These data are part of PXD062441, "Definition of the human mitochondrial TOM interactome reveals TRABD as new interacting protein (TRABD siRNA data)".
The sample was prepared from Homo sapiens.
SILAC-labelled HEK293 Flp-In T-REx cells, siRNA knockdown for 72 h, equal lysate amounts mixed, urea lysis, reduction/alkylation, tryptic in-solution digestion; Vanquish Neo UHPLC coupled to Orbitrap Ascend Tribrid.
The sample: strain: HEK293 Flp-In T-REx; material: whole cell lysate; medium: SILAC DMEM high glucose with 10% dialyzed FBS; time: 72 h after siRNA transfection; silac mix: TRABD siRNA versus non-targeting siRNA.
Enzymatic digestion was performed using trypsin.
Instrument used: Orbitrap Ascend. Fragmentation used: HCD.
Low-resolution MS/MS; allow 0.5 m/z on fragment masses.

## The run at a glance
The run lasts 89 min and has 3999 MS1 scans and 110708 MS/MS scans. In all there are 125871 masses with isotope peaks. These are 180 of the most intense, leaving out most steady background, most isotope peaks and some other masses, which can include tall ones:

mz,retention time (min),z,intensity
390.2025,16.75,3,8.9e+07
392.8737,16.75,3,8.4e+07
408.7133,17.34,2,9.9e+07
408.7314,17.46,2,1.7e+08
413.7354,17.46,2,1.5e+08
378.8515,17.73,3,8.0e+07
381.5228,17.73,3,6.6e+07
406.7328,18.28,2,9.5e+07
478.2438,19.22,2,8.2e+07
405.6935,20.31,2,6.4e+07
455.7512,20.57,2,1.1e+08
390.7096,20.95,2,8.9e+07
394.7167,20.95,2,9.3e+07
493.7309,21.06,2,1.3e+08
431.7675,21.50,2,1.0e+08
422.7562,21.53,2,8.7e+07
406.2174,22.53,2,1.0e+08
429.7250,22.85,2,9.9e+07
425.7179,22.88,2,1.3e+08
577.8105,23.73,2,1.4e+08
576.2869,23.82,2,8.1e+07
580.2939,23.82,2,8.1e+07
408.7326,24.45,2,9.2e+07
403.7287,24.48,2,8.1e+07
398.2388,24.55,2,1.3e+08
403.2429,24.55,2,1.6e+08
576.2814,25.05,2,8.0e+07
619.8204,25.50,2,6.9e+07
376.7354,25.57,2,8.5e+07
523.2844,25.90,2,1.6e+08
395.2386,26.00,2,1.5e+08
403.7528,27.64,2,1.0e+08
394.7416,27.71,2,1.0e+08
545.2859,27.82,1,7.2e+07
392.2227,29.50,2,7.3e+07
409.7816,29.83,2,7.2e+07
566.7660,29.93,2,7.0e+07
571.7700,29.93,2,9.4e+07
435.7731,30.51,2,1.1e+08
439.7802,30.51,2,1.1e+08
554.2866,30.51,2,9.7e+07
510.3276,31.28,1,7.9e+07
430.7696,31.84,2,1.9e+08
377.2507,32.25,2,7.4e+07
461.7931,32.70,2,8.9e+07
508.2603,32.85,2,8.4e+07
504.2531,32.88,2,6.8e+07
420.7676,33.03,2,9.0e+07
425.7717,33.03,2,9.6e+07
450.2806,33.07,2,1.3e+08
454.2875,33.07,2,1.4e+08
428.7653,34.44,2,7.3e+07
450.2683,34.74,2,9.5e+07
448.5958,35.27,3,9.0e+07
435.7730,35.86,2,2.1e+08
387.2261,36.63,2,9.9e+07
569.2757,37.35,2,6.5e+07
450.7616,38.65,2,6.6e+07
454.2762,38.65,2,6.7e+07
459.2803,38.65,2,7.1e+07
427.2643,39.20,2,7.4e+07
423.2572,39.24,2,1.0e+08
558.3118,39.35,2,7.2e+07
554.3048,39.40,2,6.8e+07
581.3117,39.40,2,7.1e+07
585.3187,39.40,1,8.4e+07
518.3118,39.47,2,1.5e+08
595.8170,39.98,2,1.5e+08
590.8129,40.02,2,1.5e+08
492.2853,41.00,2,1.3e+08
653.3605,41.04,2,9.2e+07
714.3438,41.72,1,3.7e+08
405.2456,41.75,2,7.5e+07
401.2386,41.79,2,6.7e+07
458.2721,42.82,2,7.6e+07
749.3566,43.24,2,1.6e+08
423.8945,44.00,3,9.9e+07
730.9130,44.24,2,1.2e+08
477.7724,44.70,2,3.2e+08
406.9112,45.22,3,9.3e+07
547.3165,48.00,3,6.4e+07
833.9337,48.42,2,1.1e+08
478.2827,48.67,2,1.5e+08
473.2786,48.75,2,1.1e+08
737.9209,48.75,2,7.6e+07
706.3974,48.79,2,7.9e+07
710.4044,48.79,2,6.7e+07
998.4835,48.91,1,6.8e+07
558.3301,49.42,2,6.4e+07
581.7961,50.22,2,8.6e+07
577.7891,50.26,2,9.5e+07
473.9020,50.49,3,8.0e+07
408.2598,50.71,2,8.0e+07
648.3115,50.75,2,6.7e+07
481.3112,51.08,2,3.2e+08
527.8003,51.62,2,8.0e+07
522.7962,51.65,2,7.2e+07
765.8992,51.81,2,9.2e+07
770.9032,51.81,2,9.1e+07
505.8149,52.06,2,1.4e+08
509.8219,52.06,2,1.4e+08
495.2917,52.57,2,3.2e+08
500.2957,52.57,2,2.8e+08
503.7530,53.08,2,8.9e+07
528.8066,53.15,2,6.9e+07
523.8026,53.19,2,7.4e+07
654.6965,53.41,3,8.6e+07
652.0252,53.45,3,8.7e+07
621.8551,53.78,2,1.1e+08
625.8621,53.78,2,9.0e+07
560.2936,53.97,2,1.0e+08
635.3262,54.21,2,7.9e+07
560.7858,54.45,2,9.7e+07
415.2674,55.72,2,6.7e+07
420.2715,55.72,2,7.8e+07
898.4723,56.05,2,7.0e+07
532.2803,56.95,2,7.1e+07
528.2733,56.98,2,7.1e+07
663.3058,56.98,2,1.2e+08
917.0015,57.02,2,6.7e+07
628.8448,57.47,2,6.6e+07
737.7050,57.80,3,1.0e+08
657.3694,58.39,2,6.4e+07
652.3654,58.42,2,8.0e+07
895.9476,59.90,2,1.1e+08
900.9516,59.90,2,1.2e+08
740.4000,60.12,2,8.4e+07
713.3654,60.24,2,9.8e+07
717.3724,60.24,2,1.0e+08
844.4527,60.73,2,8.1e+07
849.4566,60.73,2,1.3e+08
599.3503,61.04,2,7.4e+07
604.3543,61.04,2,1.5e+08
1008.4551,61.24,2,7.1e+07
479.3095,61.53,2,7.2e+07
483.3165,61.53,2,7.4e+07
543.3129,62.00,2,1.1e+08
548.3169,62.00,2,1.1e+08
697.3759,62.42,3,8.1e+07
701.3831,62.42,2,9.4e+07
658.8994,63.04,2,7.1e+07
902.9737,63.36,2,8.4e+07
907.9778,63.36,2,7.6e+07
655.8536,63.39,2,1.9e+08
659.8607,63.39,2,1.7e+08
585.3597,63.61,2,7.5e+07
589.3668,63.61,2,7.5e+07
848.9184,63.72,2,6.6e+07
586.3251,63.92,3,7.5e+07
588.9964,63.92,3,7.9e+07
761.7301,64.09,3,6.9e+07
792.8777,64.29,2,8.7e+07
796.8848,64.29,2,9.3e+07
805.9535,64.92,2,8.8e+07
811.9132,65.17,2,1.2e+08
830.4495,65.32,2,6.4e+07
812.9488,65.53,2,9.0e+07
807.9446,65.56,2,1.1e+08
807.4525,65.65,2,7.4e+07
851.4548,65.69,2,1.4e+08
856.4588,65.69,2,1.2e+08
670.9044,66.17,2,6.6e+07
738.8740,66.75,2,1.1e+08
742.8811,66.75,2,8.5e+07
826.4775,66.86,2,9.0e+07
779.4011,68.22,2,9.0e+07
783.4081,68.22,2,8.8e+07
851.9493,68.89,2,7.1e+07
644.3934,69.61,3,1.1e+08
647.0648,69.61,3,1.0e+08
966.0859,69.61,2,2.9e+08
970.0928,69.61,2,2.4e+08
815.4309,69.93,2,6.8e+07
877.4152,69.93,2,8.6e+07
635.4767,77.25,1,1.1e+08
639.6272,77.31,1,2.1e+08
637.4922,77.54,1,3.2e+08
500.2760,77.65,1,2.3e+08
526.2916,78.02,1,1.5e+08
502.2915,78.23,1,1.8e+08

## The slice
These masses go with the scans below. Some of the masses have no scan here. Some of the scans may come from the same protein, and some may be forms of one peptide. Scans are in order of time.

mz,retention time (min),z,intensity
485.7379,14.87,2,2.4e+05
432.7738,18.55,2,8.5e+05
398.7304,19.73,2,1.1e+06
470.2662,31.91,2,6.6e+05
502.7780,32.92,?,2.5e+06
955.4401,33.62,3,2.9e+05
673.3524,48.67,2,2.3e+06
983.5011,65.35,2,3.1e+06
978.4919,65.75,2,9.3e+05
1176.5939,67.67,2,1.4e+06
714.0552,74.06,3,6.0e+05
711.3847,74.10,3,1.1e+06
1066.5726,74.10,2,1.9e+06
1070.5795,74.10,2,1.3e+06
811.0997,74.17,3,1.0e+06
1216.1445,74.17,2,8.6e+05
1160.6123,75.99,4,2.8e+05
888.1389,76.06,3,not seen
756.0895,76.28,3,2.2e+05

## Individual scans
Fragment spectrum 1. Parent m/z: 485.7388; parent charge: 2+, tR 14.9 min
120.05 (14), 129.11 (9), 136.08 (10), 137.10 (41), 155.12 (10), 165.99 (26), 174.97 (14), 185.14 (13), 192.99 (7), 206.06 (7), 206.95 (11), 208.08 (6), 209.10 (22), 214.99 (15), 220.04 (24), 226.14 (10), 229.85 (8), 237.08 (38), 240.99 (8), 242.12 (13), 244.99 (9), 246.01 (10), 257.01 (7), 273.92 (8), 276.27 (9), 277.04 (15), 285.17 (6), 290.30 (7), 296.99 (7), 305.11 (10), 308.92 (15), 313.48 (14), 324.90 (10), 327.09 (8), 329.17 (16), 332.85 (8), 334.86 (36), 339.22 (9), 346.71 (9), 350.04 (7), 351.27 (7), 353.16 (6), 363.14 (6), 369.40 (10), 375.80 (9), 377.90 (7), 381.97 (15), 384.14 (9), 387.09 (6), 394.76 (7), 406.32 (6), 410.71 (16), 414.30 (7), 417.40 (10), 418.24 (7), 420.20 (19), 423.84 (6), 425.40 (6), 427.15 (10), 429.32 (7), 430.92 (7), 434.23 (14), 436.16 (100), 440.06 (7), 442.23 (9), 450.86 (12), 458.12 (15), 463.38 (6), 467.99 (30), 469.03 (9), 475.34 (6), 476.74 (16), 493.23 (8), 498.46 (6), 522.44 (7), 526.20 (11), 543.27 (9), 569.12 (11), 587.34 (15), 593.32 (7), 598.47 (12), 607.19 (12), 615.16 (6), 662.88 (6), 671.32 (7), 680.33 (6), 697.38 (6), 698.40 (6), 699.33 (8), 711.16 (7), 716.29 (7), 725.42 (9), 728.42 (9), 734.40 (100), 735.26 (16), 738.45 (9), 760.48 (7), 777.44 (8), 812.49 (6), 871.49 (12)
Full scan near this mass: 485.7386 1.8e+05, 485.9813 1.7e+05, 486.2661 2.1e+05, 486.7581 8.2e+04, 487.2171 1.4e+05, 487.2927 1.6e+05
Candidate sequences: {"VHFEESSK(+8)": 0.99}
Source protein: X-ray repair cross-complementing protein 6 (XRCC6, P12956)
Fragment ions:
* 120.05 = imm. F
* 137.10 = y1-H2O+
* 155.12 = y1+
* 209.10 = a2+
* 229.85 = y4++
* 237.08 = b2+
* 242.12 = y2+
* 329.17 = y3+
* 384.14 = b3+
* 436.16 = y7++
* 458.12 = y4+
* 476.74 = precursor-H2O++
* 587.34 = y5+
* 716.29 = y6-H2O+
* 734.40 = y6+
* 735.26 = y6+ 13C
* 871.49 = y7+

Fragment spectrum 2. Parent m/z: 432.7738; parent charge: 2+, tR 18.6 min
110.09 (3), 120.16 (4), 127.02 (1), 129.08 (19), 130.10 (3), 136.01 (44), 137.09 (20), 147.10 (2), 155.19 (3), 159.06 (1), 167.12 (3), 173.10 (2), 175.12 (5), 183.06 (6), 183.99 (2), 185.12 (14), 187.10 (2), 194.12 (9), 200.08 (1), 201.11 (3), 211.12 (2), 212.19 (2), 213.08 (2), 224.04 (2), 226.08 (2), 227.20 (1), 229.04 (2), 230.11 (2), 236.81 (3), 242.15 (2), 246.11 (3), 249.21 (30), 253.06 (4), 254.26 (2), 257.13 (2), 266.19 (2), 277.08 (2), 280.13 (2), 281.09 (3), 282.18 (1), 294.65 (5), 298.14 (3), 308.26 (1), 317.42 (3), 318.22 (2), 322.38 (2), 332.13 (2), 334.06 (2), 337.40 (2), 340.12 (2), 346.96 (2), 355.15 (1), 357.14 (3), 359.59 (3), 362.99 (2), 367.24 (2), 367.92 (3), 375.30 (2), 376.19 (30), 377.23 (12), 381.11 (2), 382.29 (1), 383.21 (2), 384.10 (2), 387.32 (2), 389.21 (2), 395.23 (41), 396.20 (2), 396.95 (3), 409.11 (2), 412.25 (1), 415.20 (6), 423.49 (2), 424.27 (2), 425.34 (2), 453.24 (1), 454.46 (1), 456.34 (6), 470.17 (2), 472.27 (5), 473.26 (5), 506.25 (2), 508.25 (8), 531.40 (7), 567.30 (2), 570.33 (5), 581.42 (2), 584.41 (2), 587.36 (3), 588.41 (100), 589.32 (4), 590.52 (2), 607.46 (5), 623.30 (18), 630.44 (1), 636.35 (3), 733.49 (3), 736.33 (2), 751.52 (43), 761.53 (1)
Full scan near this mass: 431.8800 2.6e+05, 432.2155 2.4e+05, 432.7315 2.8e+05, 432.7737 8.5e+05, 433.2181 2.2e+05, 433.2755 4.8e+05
Candidate sequences: {"LYGK(+8)PIR(+10)": 0.99}
Source protein: Splicing factor 3B subunit 4 (SF3B4, Q15427)
Fragment ions:
* 136.01 = imm. Y
* 167.12 = y1-H2O+
* 185.12 = y1+
* 249.21 = a2+
* 277.08 = b2+
* 298.14 = y2+
* 376.19 = y6++
* 395.23 = y3+
* 396.20 = y3+ 13C
* 531.40 = y4+
* 588.41 = y5+
* 589.32 = y5+ 13C
* 733.49 = y6-H2O+
* 751.52 = y6+

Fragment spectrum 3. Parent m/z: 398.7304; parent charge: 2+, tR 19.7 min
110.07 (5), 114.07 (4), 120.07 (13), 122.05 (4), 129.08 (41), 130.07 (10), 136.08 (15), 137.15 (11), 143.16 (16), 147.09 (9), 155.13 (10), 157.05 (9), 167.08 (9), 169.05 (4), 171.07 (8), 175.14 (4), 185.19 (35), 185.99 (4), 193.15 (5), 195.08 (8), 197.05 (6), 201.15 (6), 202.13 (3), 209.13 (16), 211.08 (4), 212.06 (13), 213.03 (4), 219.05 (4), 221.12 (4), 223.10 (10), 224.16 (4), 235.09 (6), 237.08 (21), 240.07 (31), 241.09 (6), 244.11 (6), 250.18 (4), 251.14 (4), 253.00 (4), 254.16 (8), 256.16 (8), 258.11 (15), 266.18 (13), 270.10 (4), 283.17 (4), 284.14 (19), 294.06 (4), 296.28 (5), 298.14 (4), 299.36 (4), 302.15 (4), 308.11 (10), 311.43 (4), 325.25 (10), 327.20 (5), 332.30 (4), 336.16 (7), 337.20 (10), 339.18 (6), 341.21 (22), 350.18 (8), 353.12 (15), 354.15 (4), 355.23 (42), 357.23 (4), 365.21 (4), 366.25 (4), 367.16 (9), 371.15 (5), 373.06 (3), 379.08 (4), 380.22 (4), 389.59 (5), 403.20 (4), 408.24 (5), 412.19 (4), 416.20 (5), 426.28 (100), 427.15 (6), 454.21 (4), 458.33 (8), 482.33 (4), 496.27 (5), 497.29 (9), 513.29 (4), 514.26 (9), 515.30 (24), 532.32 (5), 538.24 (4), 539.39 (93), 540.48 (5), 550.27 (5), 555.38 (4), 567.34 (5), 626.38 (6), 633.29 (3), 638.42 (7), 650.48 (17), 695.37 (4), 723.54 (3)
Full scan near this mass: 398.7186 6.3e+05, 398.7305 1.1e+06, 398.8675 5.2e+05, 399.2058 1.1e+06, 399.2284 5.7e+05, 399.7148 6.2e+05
Candidate sequences: {"EQLAAVR(+10)": 0.99}
Source protein: UBX domain-containing protein 1 (UBXN1, Q04323)
Fragment ions:
* 167.08 = y1-H2O+
* 185.19 = y1+
* 240.07 = b2-H2O+
* 258.11 = b2+
* 266.18 = y2-H2O+
* 284.14 = y2+
* 337.20 = y3-H2O+
* 353.12 = b3-H2O+
* 355.23 = y3+
* 371.15 = b3+
* 426.28 = y4+
* 427.15 = y4+ 13C
* 496.27 = b5-NH3+
* 513.29 = b5+
* 539.39 = y5+
* 540.48 = y5+ 13C

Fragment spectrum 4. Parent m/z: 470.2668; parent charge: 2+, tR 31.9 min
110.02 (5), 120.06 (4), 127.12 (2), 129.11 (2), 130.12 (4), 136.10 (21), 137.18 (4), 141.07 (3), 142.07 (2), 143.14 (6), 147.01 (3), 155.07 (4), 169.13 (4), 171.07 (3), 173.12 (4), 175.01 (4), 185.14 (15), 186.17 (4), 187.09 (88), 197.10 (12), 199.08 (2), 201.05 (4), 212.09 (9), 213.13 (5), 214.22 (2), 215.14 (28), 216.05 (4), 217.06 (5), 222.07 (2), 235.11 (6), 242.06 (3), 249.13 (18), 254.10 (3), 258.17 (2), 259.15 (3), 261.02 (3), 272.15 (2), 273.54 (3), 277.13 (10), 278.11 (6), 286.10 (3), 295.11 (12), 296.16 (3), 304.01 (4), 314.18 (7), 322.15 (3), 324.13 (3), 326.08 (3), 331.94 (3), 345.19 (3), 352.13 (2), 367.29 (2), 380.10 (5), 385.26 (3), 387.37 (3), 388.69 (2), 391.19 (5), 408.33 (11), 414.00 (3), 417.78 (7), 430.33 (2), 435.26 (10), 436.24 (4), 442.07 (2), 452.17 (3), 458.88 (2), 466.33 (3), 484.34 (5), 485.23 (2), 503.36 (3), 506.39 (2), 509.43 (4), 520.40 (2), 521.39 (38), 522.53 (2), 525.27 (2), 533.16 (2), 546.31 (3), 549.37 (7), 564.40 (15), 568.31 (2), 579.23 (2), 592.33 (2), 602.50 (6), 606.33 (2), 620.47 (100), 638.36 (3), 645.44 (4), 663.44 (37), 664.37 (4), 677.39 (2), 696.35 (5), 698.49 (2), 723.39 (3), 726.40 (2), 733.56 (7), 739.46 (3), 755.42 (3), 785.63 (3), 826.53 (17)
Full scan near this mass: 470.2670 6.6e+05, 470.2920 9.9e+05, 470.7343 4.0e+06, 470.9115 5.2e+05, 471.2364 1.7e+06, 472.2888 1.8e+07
Candidate sequences: {"LYVELHR(+10)": 0.99}
Source protein: UBX domain-containing protein 1 (UBXN1, Q04323)
Fragment ions:
* 110.02 = imm. H
* 136.10 = imm. Y
* 185.14 = y1+
* 249.13 = a2+
* 259.15 = b2-H2O+
* 277.13 = b2+
* 322.15 = y2+
* 435.26 = y3+
* 436.24 = y3+ 13C
* 546.31 = y4-H2O+
* 564.40 = y4+
* 645.44 = y5-H2O+
* 663.44 = y5+
* 664.37 = y5+ 13C
* 755.42 = b6+
* 826.53 = y6+

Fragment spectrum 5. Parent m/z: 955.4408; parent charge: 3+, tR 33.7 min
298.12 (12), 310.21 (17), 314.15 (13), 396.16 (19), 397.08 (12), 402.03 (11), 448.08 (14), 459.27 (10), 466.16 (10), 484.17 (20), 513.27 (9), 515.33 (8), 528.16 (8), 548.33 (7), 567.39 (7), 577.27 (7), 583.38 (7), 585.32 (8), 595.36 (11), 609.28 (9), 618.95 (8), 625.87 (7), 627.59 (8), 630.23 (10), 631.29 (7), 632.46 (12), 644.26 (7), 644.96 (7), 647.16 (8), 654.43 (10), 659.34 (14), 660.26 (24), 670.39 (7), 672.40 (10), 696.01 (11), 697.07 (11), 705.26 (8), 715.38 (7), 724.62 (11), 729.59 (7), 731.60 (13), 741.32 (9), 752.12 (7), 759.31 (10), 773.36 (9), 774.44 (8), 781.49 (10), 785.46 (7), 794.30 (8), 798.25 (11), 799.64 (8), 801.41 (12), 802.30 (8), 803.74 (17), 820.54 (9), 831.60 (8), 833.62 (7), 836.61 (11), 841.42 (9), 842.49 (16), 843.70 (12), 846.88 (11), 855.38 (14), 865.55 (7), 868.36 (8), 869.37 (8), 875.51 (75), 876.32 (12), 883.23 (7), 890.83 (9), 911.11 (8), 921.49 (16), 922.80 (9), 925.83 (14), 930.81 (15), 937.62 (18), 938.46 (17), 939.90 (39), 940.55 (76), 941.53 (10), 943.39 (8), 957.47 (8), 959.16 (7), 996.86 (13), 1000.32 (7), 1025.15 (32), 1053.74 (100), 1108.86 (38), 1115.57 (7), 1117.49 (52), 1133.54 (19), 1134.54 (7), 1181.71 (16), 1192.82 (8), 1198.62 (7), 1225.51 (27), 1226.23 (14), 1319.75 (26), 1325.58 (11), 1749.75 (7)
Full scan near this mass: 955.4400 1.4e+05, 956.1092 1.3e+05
Candidate sequences: {"EPTSSEQGGLEGSGSAAGEGK(+8)PALSEEER(+10)": 0.99}
Source protein: UBX domain-containing protein 1 (UBXN1, Q04323)
Fragment ions:
* 310.21 = b3-H2O+
* 314.15 = y2+
* 484.17 = b5-H2O+
* 567.39 = y10++
* 659.34 = y5+
* 696.01 = y13++
* 731.60 = y14++
* 741.32 = b7-H2O+
* 759.31 = b7+
* 773.36 = b17++
* 803.74 = y16++
* 846.88 = y17++ or y26+++
* 855.38 = b9-H2O+
* 875.51 = y18++
* 939.90 = y19++
* 940.55 = y8+
* 941.53 = y8+ 13C
* 996.86 = y20++
* 1025.15 = y21++
* 1053.74 = y22++
* 1108.86 = y23-H2O++
* 1115.57 = b11+
* 1117.49 = y23++
* 1133.54 = y10+
* 1134.54 = y10+ 13C
* 1225.51 = y25++
* 1319.75 = y12+ or y27++
* 1749.75 = y18+

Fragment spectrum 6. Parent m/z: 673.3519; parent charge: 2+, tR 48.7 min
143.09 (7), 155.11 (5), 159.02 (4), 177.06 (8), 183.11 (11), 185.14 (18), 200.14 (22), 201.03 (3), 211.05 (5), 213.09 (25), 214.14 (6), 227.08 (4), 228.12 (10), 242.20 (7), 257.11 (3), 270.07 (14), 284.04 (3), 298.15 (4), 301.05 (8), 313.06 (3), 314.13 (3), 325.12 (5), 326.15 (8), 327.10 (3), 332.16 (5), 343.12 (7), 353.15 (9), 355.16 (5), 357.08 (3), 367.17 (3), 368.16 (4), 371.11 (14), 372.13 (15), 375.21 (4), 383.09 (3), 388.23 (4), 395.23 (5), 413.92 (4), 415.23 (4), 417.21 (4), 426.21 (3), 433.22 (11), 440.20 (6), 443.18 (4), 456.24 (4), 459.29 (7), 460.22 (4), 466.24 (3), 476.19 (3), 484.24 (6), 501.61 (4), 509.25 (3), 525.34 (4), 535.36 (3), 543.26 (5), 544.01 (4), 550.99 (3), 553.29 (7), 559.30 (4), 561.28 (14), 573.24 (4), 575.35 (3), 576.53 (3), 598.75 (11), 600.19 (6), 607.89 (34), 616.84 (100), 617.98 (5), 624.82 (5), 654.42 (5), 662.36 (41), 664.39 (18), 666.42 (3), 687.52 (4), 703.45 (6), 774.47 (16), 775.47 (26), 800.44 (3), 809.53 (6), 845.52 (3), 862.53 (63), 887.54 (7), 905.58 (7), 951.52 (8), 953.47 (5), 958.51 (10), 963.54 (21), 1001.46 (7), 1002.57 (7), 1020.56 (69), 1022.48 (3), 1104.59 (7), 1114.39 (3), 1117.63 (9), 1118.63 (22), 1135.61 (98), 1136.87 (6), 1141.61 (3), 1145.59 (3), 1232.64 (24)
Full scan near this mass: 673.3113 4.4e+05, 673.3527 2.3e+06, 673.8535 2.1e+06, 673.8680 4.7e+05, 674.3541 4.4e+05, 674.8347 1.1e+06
Candidate sequences: {"LPDGTSLTQTFR(+10)": 0.99}
Source protein: UBX domain-containing protein 1 (UBXN1, Q04323)
Fragment ions:
* 183.11 = a2+
* 185.14 = y1+
* 298.15 = a3+
* 326.15 = b3+
* 332.16 = y2+
* 355.16 = a4+
* 415.23 = y3-H2O+
* 433.22 = y3+
* 456.24 = a5+
* 466.24 = b5-H2O+
* 484.24 = b5+
* 553.29 = b6-H2O+
* 561.28 = y4+
* 607.89 = y11-H2O++
* 616.84 = y11++
* 662.36 = y5+
* 664.39 = precursor-H2O++
* 666.42 = b7-H2O+
* 775.47 = y6+
* 845.52 = y7-NH3+
* 862.53 = y7+
* 963.54 = y8+
* 1002.57 = y9-H2O+
* 1020.56 = y9+
* 1117.63 = y10-H2O+
* 1118.63 = y10-NH3+
* 1135.61 = y10+
* 1232.64 = y11+

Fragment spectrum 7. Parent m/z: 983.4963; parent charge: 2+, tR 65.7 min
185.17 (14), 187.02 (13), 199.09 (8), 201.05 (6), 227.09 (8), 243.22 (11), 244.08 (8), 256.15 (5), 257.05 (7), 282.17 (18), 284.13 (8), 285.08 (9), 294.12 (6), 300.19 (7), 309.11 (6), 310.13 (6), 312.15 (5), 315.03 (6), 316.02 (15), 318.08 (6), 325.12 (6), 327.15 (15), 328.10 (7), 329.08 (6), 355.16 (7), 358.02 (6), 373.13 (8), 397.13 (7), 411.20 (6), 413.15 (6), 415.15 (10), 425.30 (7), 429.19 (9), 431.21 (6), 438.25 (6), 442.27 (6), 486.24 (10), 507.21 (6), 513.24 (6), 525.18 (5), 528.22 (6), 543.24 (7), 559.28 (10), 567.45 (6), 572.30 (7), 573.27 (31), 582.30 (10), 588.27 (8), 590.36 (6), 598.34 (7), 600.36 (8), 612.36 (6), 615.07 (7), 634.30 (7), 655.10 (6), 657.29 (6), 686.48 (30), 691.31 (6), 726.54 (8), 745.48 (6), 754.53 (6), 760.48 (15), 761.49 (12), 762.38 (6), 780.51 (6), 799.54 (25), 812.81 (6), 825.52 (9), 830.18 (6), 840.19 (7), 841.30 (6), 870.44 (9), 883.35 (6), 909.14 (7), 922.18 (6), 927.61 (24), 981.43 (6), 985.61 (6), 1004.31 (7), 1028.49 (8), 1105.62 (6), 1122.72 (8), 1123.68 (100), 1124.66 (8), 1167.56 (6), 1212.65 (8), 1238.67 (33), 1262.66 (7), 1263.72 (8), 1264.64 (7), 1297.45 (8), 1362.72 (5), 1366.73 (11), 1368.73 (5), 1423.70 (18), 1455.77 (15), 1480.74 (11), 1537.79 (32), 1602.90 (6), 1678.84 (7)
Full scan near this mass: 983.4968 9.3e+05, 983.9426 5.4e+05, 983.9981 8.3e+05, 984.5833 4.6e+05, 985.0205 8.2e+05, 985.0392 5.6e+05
Candidate sequences: {"GEELGGGQDPVQLLSGFPR(+10)": 0.99}
Source protein: UBX domain-containing protein 1 (UBXN1, Q04323)
Fragment ions:
* 185.17 = y1+
* 187.02 = b2+
* 282.17 = y2+
* 316.02 = b3+
* 429.19 = b4+ or y3+
* 486.24 = b5+ or y4+
* 525.18 = b6-H2O+
* 543.24 = b6+
* 572.30 = a7+
* 573.27 = y5+
* 582.30 = b7-H2O+
* 600.36 = b7+
* 686.48 = y6+
* 760.48 = y15-H2O++
* 799.54 = y7+
* 927.61 = y8+
* 1105.62 = y10-H2O+
* 1123.68 = y10+
* 1124.66 = y10+ 13C
* 1167.56 = b12+
* 1238.67 = y11+
* 1262.66 = b13-H2O+
* 1366.73 = y12+
* 1423.70 = y13+
* 1480.74 = y14+ or b15+
* 1537.79 = y15+

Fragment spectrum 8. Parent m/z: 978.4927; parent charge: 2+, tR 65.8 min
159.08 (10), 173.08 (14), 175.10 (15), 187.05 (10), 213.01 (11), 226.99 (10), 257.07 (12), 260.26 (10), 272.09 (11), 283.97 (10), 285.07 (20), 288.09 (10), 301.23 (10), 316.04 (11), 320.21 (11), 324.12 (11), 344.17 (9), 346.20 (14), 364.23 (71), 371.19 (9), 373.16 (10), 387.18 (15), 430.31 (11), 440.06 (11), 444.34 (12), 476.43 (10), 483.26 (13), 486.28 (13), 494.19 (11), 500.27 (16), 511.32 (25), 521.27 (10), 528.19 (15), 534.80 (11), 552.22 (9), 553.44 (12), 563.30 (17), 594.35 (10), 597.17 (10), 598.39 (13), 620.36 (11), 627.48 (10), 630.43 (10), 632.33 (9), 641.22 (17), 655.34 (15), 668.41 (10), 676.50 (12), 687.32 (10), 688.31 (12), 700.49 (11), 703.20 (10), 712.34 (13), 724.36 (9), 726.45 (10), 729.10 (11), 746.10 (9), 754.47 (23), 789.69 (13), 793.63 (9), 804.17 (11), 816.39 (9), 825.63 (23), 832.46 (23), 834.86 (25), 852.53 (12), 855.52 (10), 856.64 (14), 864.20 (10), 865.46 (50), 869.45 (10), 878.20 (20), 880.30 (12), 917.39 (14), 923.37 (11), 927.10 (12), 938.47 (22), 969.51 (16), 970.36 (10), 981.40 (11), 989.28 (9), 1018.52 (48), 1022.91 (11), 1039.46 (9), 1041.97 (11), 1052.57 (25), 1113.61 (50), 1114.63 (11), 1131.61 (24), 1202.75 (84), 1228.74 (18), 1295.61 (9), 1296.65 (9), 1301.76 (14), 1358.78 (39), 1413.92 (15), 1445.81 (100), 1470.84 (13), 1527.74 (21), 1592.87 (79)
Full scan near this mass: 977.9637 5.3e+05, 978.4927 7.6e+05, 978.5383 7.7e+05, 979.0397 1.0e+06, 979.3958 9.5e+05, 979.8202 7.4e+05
Against scan 7, this peptide measures about 10.01 Da lighter. The peaks in common include scan 7's b2+ and b3+. Shifted by that mass: scan 7's y1+ to 175.10, y2+ to 272.09, y5+ to 563.30, y6+ to 676.50, y8+ to 917.39.
Candidate sequences: {"GEELGGGQDPVQLLSGFPR": 0.99}
Source protein: UBX domain-containing protein 1 (UBXN1, Q04323)
Fragment ions:
* 159.08 = a2+
* 175.10 = y1+
* 187.05 = b2+
* 272.09 = y2+
* 288.09 = a3+
* 316.04 = b3+
* 476.43 = y4+
* 486.28 = b5+
* 563.30 = y5+
* 676.50 = y6+
* 917.39 = y8+
* 923.37 = b10-NH3+
* 969.51 = precursor-H2O++
* 1039.46 = b11+
* 1113.61 = y10+
* 1114.63 = y10+ 13C
* 1228.74 = y11+
* 1413.92 = y13+
* 1470.84 = y14+
* 1527.74 = y15+

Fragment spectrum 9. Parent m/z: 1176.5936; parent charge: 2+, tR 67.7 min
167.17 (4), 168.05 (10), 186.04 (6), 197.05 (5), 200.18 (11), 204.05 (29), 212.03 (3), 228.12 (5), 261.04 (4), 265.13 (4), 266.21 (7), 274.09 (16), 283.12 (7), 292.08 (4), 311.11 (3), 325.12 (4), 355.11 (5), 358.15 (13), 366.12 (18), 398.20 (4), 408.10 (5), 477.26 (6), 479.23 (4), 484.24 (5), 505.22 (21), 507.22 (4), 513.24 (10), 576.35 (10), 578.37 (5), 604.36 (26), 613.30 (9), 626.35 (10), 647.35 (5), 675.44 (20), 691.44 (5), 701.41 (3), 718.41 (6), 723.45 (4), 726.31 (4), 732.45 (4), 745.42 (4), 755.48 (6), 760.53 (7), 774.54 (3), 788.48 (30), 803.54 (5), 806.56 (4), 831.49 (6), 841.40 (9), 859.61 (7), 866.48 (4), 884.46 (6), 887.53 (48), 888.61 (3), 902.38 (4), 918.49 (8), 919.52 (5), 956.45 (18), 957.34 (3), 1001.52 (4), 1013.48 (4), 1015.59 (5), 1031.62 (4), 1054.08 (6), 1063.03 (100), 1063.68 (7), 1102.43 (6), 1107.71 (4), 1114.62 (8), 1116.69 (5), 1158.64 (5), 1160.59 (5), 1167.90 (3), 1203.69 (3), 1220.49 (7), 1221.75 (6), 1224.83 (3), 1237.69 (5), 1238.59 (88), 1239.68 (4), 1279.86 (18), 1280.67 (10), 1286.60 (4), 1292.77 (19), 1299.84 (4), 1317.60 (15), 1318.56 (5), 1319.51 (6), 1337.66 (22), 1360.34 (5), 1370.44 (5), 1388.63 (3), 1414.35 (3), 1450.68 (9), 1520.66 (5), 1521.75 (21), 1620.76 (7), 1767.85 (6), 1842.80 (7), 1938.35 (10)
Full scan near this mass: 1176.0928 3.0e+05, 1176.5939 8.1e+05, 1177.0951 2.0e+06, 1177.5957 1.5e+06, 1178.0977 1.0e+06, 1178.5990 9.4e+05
Candidate sequences: {"NIPPYFVALVPQEEELDDQK(+8)": 0.99}
Source protein: X-ray repair cross-complementing protein 6 (XRCC6, P12956)
Fragment ions:
* 200.18 = a2+
* 228.12 = b2+
* 265.13 = y2-H2O+
* 266.21 = y2-NH3+
* 283.12 = y2+
* 325.12 = b3+
* 398.20 = y3+
* 513.24 = y4+
* 626.35 = y5+
* 732.45 = b6+
* 755.48 = y6+
* 803.54 = a7+
* 831.49 = b7+
* 866.48 = y7-H2O+
* 902.38 = b8+
* 1013.48 = y8+
* 1015.59 = b9+
* 1063.03 = y18++
* 1114.62 = b10+
* 1220.49 = y10-H2O+
* 1238.59 = y10+
* 1239.68 = y10+ 13C
* 1337.66 = y11+
* 1450.68 = y12+
* 1521.75 = y13+
* 1620.76 = y14+
* 1767.85 = y15+

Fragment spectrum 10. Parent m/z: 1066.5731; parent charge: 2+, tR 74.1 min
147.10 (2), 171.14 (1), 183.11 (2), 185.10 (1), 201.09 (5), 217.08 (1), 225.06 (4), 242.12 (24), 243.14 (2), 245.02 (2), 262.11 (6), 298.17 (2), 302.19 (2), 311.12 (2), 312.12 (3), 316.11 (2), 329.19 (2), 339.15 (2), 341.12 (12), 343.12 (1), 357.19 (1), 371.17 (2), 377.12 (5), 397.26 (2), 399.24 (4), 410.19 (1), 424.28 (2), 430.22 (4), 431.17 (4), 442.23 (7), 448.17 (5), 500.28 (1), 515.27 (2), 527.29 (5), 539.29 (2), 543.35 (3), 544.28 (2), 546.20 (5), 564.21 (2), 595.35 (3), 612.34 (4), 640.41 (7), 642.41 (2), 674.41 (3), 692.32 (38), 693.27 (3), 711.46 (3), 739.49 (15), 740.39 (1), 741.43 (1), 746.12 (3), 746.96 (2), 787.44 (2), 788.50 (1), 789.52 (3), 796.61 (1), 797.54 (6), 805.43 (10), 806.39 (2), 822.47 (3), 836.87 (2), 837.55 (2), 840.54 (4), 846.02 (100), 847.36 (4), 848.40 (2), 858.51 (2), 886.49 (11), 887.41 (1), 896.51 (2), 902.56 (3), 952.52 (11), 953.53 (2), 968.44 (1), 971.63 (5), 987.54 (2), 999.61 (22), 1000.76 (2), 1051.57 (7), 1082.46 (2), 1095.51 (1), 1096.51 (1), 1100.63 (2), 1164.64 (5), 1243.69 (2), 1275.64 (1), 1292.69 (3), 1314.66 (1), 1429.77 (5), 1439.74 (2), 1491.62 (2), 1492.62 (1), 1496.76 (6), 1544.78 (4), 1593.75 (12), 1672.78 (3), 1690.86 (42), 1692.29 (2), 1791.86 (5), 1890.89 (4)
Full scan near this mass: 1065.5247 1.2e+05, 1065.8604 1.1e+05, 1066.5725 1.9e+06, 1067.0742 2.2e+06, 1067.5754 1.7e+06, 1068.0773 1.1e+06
Candidate sequences: {"IQVTPPGFQLVFLPFADDK": 0.99}
Source protein: X-ray repair cross-complementing protein 6 (XRCC6, P12956)
Fragment ions:
* 147.10 = y1+
* 225.06 = b2-NH3+
* 242.12 = b2+
* 262.11 = y2+
* 341.12 = b3+
* 377.12 = y3+
* 424.28 = b4-H2O+
* 430.22 = y4-H2O+
* 431.17 = y4-NH3+
* 442.23 = b4+
* 448.17 = y4+
* 539.29 = b5+
* 595.35 = y5+
* 692.32 = y6+
* 797.54 = y14++
* 805.43 = y7+
* 806.39 = y7+ 13C
* 822.47 = b8-H2O+
* 840.54 = b8+
* 846.02 = y15++
* 896.51 = y16++
* 952.52 = y8+
* 953.53 = y8+ 13C
* 1051.57 = y9+
* 1164.64 = y10+
* 1292.69 = y11+
* 1439.74 = y12+
* 1496.76 = y13+
* 1593.75 = y14+
* 1672.78 = y15-H2O+
* 1690.86 = y15+
* 1791.86 = y16+
* 1890.89 = y17+

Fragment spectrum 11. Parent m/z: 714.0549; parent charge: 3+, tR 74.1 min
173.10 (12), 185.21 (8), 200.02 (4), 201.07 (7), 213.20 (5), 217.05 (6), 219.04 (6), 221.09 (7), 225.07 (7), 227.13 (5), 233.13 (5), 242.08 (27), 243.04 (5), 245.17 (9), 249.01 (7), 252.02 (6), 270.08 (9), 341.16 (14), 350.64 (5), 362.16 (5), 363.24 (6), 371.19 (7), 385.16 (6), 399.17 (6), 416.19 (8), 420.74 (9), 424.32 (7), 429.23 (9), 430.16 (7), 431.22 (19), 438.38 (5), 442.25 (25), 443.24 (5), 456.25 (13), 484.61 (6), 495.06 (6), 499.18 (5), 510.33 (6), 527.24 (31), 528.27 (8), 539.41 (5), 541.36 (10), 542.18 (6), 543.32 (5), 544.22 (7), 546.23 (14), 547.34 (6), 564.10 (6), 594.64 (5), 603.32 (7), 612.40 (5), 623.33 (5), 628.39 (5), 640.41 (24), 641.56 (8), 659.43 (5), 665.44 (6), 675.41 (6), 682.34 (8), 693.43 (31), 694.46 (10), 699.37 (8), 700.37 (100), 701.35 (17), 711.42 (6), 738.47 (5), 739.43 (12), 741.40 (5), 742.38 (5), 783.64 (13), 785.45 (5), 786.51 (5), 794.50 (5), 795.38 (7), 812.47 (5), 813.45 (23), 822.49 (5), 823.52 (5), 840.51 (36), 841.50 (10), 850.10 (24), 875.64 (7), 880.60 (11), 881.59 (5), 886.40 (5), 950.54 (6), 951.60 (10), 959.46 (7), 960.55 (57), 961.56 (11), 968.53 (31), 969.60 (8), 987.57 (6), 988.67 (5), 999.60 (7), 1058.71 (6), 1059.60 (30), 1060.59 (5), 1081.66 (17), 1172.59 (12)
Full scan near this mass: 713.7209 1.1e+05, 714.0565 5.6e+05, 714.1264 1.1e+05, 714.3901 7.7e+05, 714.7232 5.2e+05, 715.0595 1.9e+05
Relative to scan 10, this peptide measures about 8.01 Da heavier. The peaks in common include that scan's b2+, b3+, b4+, b5+ and b8+. Moved by the same mass: scan 10's y2+ to 270.08, y3+ to 385.16, y4+ to 456.25, y5+ to 603.32, y6+ to 700.37.
Candidate sequences: {"IQVTPPGFQLVFLPFADDK(+8)": 0.99}
Source protein: X-ray repair cross-complementing protein 6 (XRCC6, P12956)
Fragment ions:
* 242.08 = b2+
* 270.08 = y2+
* 341.16 = b3+
* 385.16 = y3+
* 420.74 = b8++
* 424.32 = b4-H2O+
* 442.25 = b4+
* 443.24 = b4+ 13C
* 456.25 = y4+
* 539.41 = b5+
* 541.36 = b10++
* 603.32 = y5+
* 675.41 = b7-H2O+
* 682.34 = y6-H2O+
* 693.43 = b7+
* 694.46 = b7+ 13C
* 700.37 = y6+
* 701.35 = y6+ 13C
* 813.45 = y7+
* 822.49 = b8-H2O+
* 840.51 = b8+
* 841.50 = b8+ 13C
* 850.10 = y15++
* 960.55 = y8+
* 961.56 = y8+ 13C
* 968.53 = b9+
* 969.60 = b9+ 13C
* 1059.60 = y9+
* 1060.59 = y9+ 13C
* 1081.66 = b10+
* 1172.59 = y10+

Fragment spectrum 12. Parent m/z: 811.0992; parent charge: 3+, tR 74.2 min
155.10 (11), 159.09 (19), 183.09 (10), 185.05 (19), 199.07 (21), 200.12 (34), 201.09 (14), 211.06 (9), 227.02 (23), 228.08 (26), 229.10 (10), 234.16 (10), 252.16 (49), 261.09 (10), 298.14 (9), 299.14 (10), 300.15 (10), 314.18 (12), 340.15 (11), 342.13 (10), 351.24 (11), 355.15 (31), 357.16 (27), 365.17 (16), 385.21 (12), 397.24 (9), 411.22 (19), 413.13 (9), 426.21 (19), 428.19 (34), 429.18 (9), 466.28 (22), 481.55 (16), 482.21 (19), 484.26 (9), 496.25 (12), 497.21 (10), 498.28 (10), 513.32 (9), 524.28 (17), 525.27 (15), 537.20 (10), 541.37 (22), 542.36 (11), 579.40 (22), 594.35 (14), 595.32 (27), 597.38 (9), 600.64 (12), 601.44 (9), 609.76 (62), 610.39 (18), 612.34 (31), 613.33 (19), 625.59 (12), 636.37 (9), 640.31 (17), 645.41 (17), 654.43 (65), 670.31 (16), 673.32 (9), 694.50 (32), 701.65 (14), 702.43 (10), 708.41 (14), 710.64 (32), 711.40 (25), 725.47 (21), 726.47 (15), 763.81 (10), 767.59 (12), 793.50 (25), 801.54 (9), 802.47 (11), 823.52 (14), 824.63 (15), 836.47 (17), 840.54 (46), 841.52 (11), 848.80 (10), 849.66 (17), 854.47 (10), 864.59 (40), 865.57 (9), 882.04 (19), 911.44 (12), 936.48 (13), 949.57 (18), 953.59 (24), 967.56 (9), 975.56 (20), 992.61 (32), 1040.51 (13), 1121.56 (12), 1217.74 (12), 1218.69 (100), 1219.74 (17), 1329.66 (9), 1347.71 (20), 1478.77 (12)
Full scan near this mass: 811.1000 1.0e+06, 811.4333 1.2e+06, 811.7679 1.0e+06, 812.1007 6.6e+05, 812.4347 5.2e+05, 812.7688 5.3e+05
Candidate sequences: {"NLEALALDLMEPEQAVDLTLPK(+8)": 0.99}
Source protein: X-ray repair cross-complementing protein 6 (XRCC6, P12956)
Fragment ions:
* 155.10 = y1+
* 200.12 = a2+
* 228.08 = b2+
* 234.16 = y2-H2O+ or y4++
* 252.16 = y2+
* 340.15 = b3-NH3+
* 357.16 = b3+
* 365.17 = y3+
* 397.24 = y7++
* 411.22 = b4-NH3+
* 428.19 = b4+
* 429.18 = b4+ 13C
* 466.28 = y4+
* 513.32 = a5+
* 524.28 = b5-NH3+
* 541.37 = b5+
* 579.40 = y5+
* 594.35 = b6-H2O+
* 595.32 = b6-NH3+
* 609.76 = y11++
* 612.34 = b6+
* 694.50 = y6+
* 708.41 = b7-NH3+
* 725.47 = b7+
* 793.50 = y7+
* 840.54 = b8+
* 841.52 = b8+ 13C
* 864.59 = y8+
* 865.57 = y8+ 13C
* 936.48 = b9-NH3+
* 953.59 = b9+
* 975.56 = y9-NH3+
* 992.61 = y9+
* 1121.56 = y10+
* 1218.69 = y11+
* 1219.74 = y11+ 13C
* 1347.71 = y12+
* 1478.77 = y13+

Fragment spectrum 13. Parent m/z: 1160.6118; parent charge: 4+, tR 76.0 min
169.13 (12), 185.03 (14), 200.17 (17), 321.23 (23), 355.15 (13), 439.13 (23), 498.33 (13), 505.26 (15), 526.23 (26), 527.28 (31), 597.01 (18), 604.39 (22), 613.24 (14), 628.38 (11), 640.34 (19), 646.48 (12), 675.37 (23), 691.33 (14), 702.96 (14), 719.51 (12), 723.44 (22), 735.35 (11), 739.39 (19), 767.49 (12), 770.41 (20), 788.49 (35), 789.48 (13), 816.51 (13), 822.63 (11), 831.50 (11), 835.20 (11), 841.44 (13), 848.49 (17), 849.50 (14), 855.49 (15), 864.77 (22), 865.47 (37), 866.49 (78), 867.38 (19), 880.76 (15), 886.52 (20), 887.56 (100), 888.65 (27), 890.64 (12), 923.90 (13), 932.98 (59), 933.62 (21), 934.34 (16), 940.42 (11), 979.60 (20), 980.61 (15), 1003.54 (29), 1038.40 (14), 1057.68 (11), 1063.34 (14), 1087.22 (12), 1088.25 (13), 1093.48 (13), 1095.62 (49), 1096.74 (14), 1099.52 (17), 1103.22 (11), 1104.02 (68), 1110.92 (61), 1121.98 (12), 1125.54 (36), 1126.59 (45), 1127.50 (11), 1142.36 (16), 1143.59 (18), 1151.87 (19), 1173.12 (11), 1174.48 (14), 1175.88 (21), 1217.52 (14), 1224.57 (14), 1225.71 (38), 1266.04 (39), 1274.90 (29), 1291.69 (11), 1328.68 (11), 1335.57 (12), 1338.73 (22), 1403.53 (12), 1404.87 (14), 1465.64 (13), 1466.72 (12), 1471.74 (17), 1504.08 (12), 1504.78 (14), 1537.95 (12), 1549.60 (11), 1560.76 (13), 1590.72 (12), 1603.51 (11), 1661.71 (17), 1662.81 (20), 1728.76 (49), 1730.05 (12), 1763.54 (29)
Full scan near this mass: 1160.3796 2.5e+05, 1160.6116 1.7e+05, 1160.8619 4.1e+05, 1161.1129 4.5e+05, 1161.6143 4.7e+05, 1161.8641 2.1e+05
Candidate sequences: {"NIPPYFVALVPQEEELDDQK(+8)IQVTPPGFQLVFLPFADDK(+8)R(+10)": 0.90}
Source protein: X-ray repair cross-complementing protein 6 (XRCC6, P12956)
Fragment ions:
* 185.03 = y1+
* 200.17 = a2+
* 321.23 = y2+
* 831.50 = b7+
* 866.49 = y7+
* 867.38 = y7+ 13C
* 932.98 = y16++
* 979.60 = y8+
* 980.61 = y8+ 13C
* 1126.59 = y9+
* 1127.50 = y9+ 13C
* 1225.71 = y10+
* 1328.68 = b23-H2O++
* 1338.73 = y11+
* 1471.74 = y38+++
* 1504.78 = b27-H2O++
* 1763.54 = y30++

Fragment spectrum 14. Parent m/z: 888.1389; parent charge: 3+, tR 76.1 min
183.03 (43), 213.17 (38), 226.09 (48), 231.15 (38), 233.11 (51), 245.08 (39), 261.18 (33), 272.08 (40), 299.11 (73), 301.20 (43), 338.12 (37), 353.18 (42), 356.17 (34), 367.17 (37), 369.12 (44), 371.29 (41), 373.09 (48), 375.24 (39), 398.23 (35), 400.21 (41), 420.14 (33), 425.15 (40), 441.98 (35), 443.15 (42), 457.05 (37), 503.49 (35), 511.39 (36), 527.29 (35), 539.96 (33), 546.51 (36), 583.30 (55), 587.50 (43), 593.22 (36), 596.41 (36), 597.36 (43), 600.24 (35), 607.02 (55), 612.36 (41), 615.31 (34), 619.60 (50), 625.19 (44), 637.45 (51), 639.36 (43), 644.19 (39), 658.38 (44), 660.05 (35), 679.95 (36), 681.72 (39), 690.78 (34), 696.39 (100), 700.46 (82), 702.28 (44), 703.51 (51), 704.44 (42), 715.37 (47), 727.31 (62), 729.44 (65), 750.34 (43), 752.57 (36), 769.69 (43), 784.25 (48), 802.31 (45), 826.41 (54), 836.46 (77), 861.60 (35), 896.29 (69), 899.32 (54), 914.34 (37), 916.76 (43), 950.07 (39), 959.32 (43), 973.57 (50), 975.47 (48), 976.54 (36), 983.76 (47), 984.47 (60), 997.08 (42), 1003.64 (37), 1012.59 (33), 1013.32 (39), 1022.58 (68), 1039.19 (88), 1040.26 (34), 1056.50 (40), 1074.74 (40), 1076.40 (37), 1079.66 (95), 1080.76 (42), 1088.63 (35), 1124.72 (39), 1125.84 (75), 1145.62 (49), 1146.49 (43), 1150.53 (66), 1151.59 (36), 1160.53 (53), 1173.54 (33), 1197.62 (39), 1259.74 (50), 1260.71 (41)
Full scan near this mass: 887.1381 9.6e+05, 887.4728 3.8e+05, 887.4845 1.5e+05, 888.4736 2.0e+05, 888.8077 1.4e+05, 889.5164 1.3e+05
Candidate sequences: {"(cam)-VSEPLLWELFLQAGPVVNTHMPK": 0.70, "something unlisted": 0.30}
Source protein: Splicing factor 3B subunit 4 (SF3B4, Q15427), if the peptide is right
Fragment ions:
* 373.09 = b3+
* 375.24 = y3+
* 583.30 = b5+
* 696.39 = b6+ or y13++
* 727.31 = y6+
* 826.41 = y7+
* 984.47 = y17++
* 1022.58 = y9+
* 1079.66 = y10+
* 1080.76 = y10+ 13C
* 1145.62 = y20++
* 1150.53 = y11+
* 1151.59 = y11+ 13C

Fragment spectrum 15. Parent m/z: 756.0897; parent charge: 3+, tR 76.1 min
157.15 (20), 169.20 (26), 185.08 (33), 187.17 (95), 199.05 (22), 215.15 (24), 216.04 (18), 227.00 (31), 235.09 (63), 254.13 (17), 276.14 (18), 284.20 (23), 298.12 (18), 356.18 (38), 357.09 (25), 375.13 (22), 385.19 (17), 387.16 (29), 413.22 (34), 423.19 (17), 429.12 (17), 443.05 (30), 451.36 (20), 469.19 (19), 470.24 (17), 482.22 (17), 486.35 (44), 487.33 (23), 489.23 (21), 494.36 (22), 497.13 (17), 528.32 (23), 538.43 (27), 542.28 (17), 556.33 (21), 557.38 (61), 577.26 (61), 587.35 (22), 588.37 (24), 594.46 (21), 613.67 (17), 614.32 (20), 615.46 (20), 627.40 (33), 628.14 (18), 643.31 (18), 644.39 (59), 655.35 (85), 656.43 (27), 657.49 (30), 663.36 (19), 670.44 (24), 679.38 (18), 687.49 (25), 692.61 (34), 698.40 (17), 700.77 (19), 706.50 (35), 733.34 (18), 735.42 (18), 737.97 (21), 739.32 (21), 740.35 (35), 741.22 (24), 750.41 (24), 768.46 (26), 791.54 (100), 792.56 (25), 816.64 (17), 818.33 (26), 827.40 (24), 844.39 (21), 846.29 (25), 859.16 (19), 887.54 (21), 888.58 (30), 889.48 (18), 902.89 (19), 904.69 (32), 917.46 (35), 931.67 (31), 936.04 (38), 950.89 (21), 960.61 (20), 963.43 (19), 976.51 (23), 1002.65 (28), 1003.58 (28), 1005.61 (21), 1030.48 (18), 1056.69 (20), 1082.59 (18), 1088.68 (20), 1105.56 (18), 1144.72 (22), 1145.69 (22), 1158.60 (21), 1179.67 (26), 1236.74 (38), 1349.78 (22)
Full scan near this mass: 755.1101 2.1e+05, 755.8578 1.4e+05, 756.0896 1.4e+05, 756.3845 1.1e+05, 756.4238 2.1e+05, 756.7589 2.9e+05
Candidate sequences: {"VYPEESLVIGSSTLFSALLIK": 0.99}
Source protein: X-ray repair cross-complementing protein 6 (XRCC6, P12956)
Fragment ions:
* 187.17 = y3++
* 235.09 = a2+
* 486.35 = y4+
* 489.23 = b4+
* 557.38 = y5+
* 627.40 = y6-NH3+
* 644.39 = y6+
* 750.41 = precursor-H2O+++
* 791.54 = y7+
* 792.56 = y7+ 13C
* 818.33 = b7+
* 887.54 = y8-NH3+
* 904.69 = y8+
* 917.46 = b8+
* 1002.65 = y19++
* 1005.61 = y9+
* 1030.48 = b9+
* 1179.67 = y11+
* 1236.74 = y12+
* 1349.78 = y13+

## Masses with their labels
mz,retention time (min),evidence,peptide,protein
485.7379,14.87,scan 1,VHFEESSK(+8),XRCC6
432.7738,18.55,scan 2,LYGK(+8)PIR(+10),SF3B4
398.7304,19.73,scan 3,EQLAAVR(+10),UBXN1
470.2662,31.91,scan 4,LYVELHR(+10),UBXN1
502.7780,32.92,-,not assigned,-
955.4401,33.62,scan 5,EPTSSEQGGLEGSGSAAGEGK(+8)PALSEEER(+10),UBXN1
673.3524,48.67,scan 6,LPDGTSLTQTFR(+10),UBXN1
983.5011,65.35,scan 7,GEELGGGQDPVQLLSGFPR(+10),UBXN1
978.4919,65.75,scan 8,GEELGGGQDPVQLLSGFPR,UBXN1
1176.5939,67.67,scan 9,NIPPYFVALVPQEEELDDQK(+8),XRCC6
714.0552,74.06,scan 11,IQVTPPGFQLVFLPFADDK(+8),XRCC6
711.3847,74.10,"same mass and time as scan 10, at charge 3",IQVTPPGFQLVFLPFADDK,XRCC6
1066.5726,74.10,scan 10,IQVTPPGFQLVFLPFADDK,XRCC6
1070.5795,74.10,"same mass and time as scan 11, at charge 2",IQVTPPGFQLVFLPFADDK(+8),XRCC6
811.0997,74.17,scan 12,NLEALALDLMEPEQAVDLTLPK(+8),XRCC6
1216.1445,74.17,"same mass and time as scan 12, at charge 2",NLEALALDLMEPEQAVDLTLPK(+8),XRCC6
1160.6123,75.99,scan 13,NIPPYFVALVPQEEELDDQK(+8)IQVTPPGFQLVFLPFADDK(+8)R(+10),XRCC6
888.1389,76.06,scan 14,(cam)-VSEPLLWELFLQAGPVVNTHMPK (uncertain),"SF3B4, if the peptide is right"
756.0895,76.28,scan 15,VYPEESLVIGSSTLFSALLIK,XRCC6

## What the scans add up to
- Scans 1, 9, 10, 11, 12, 13 and 15: 6 peptides of X-ray repair cross-complementing protein 6 (XRCC6, P12956). These scans cover residues 231-238, 368-388, 405-444 and 489-510 of its 609 residues.
- Scans 3, 4, 5, 6, 7 and 8: 5 peptides of UBX domain-containing protein 1 (UBXN1, Q04323). These scans cover residues 63-91, 220-231 and 234-266 of its 297 residues.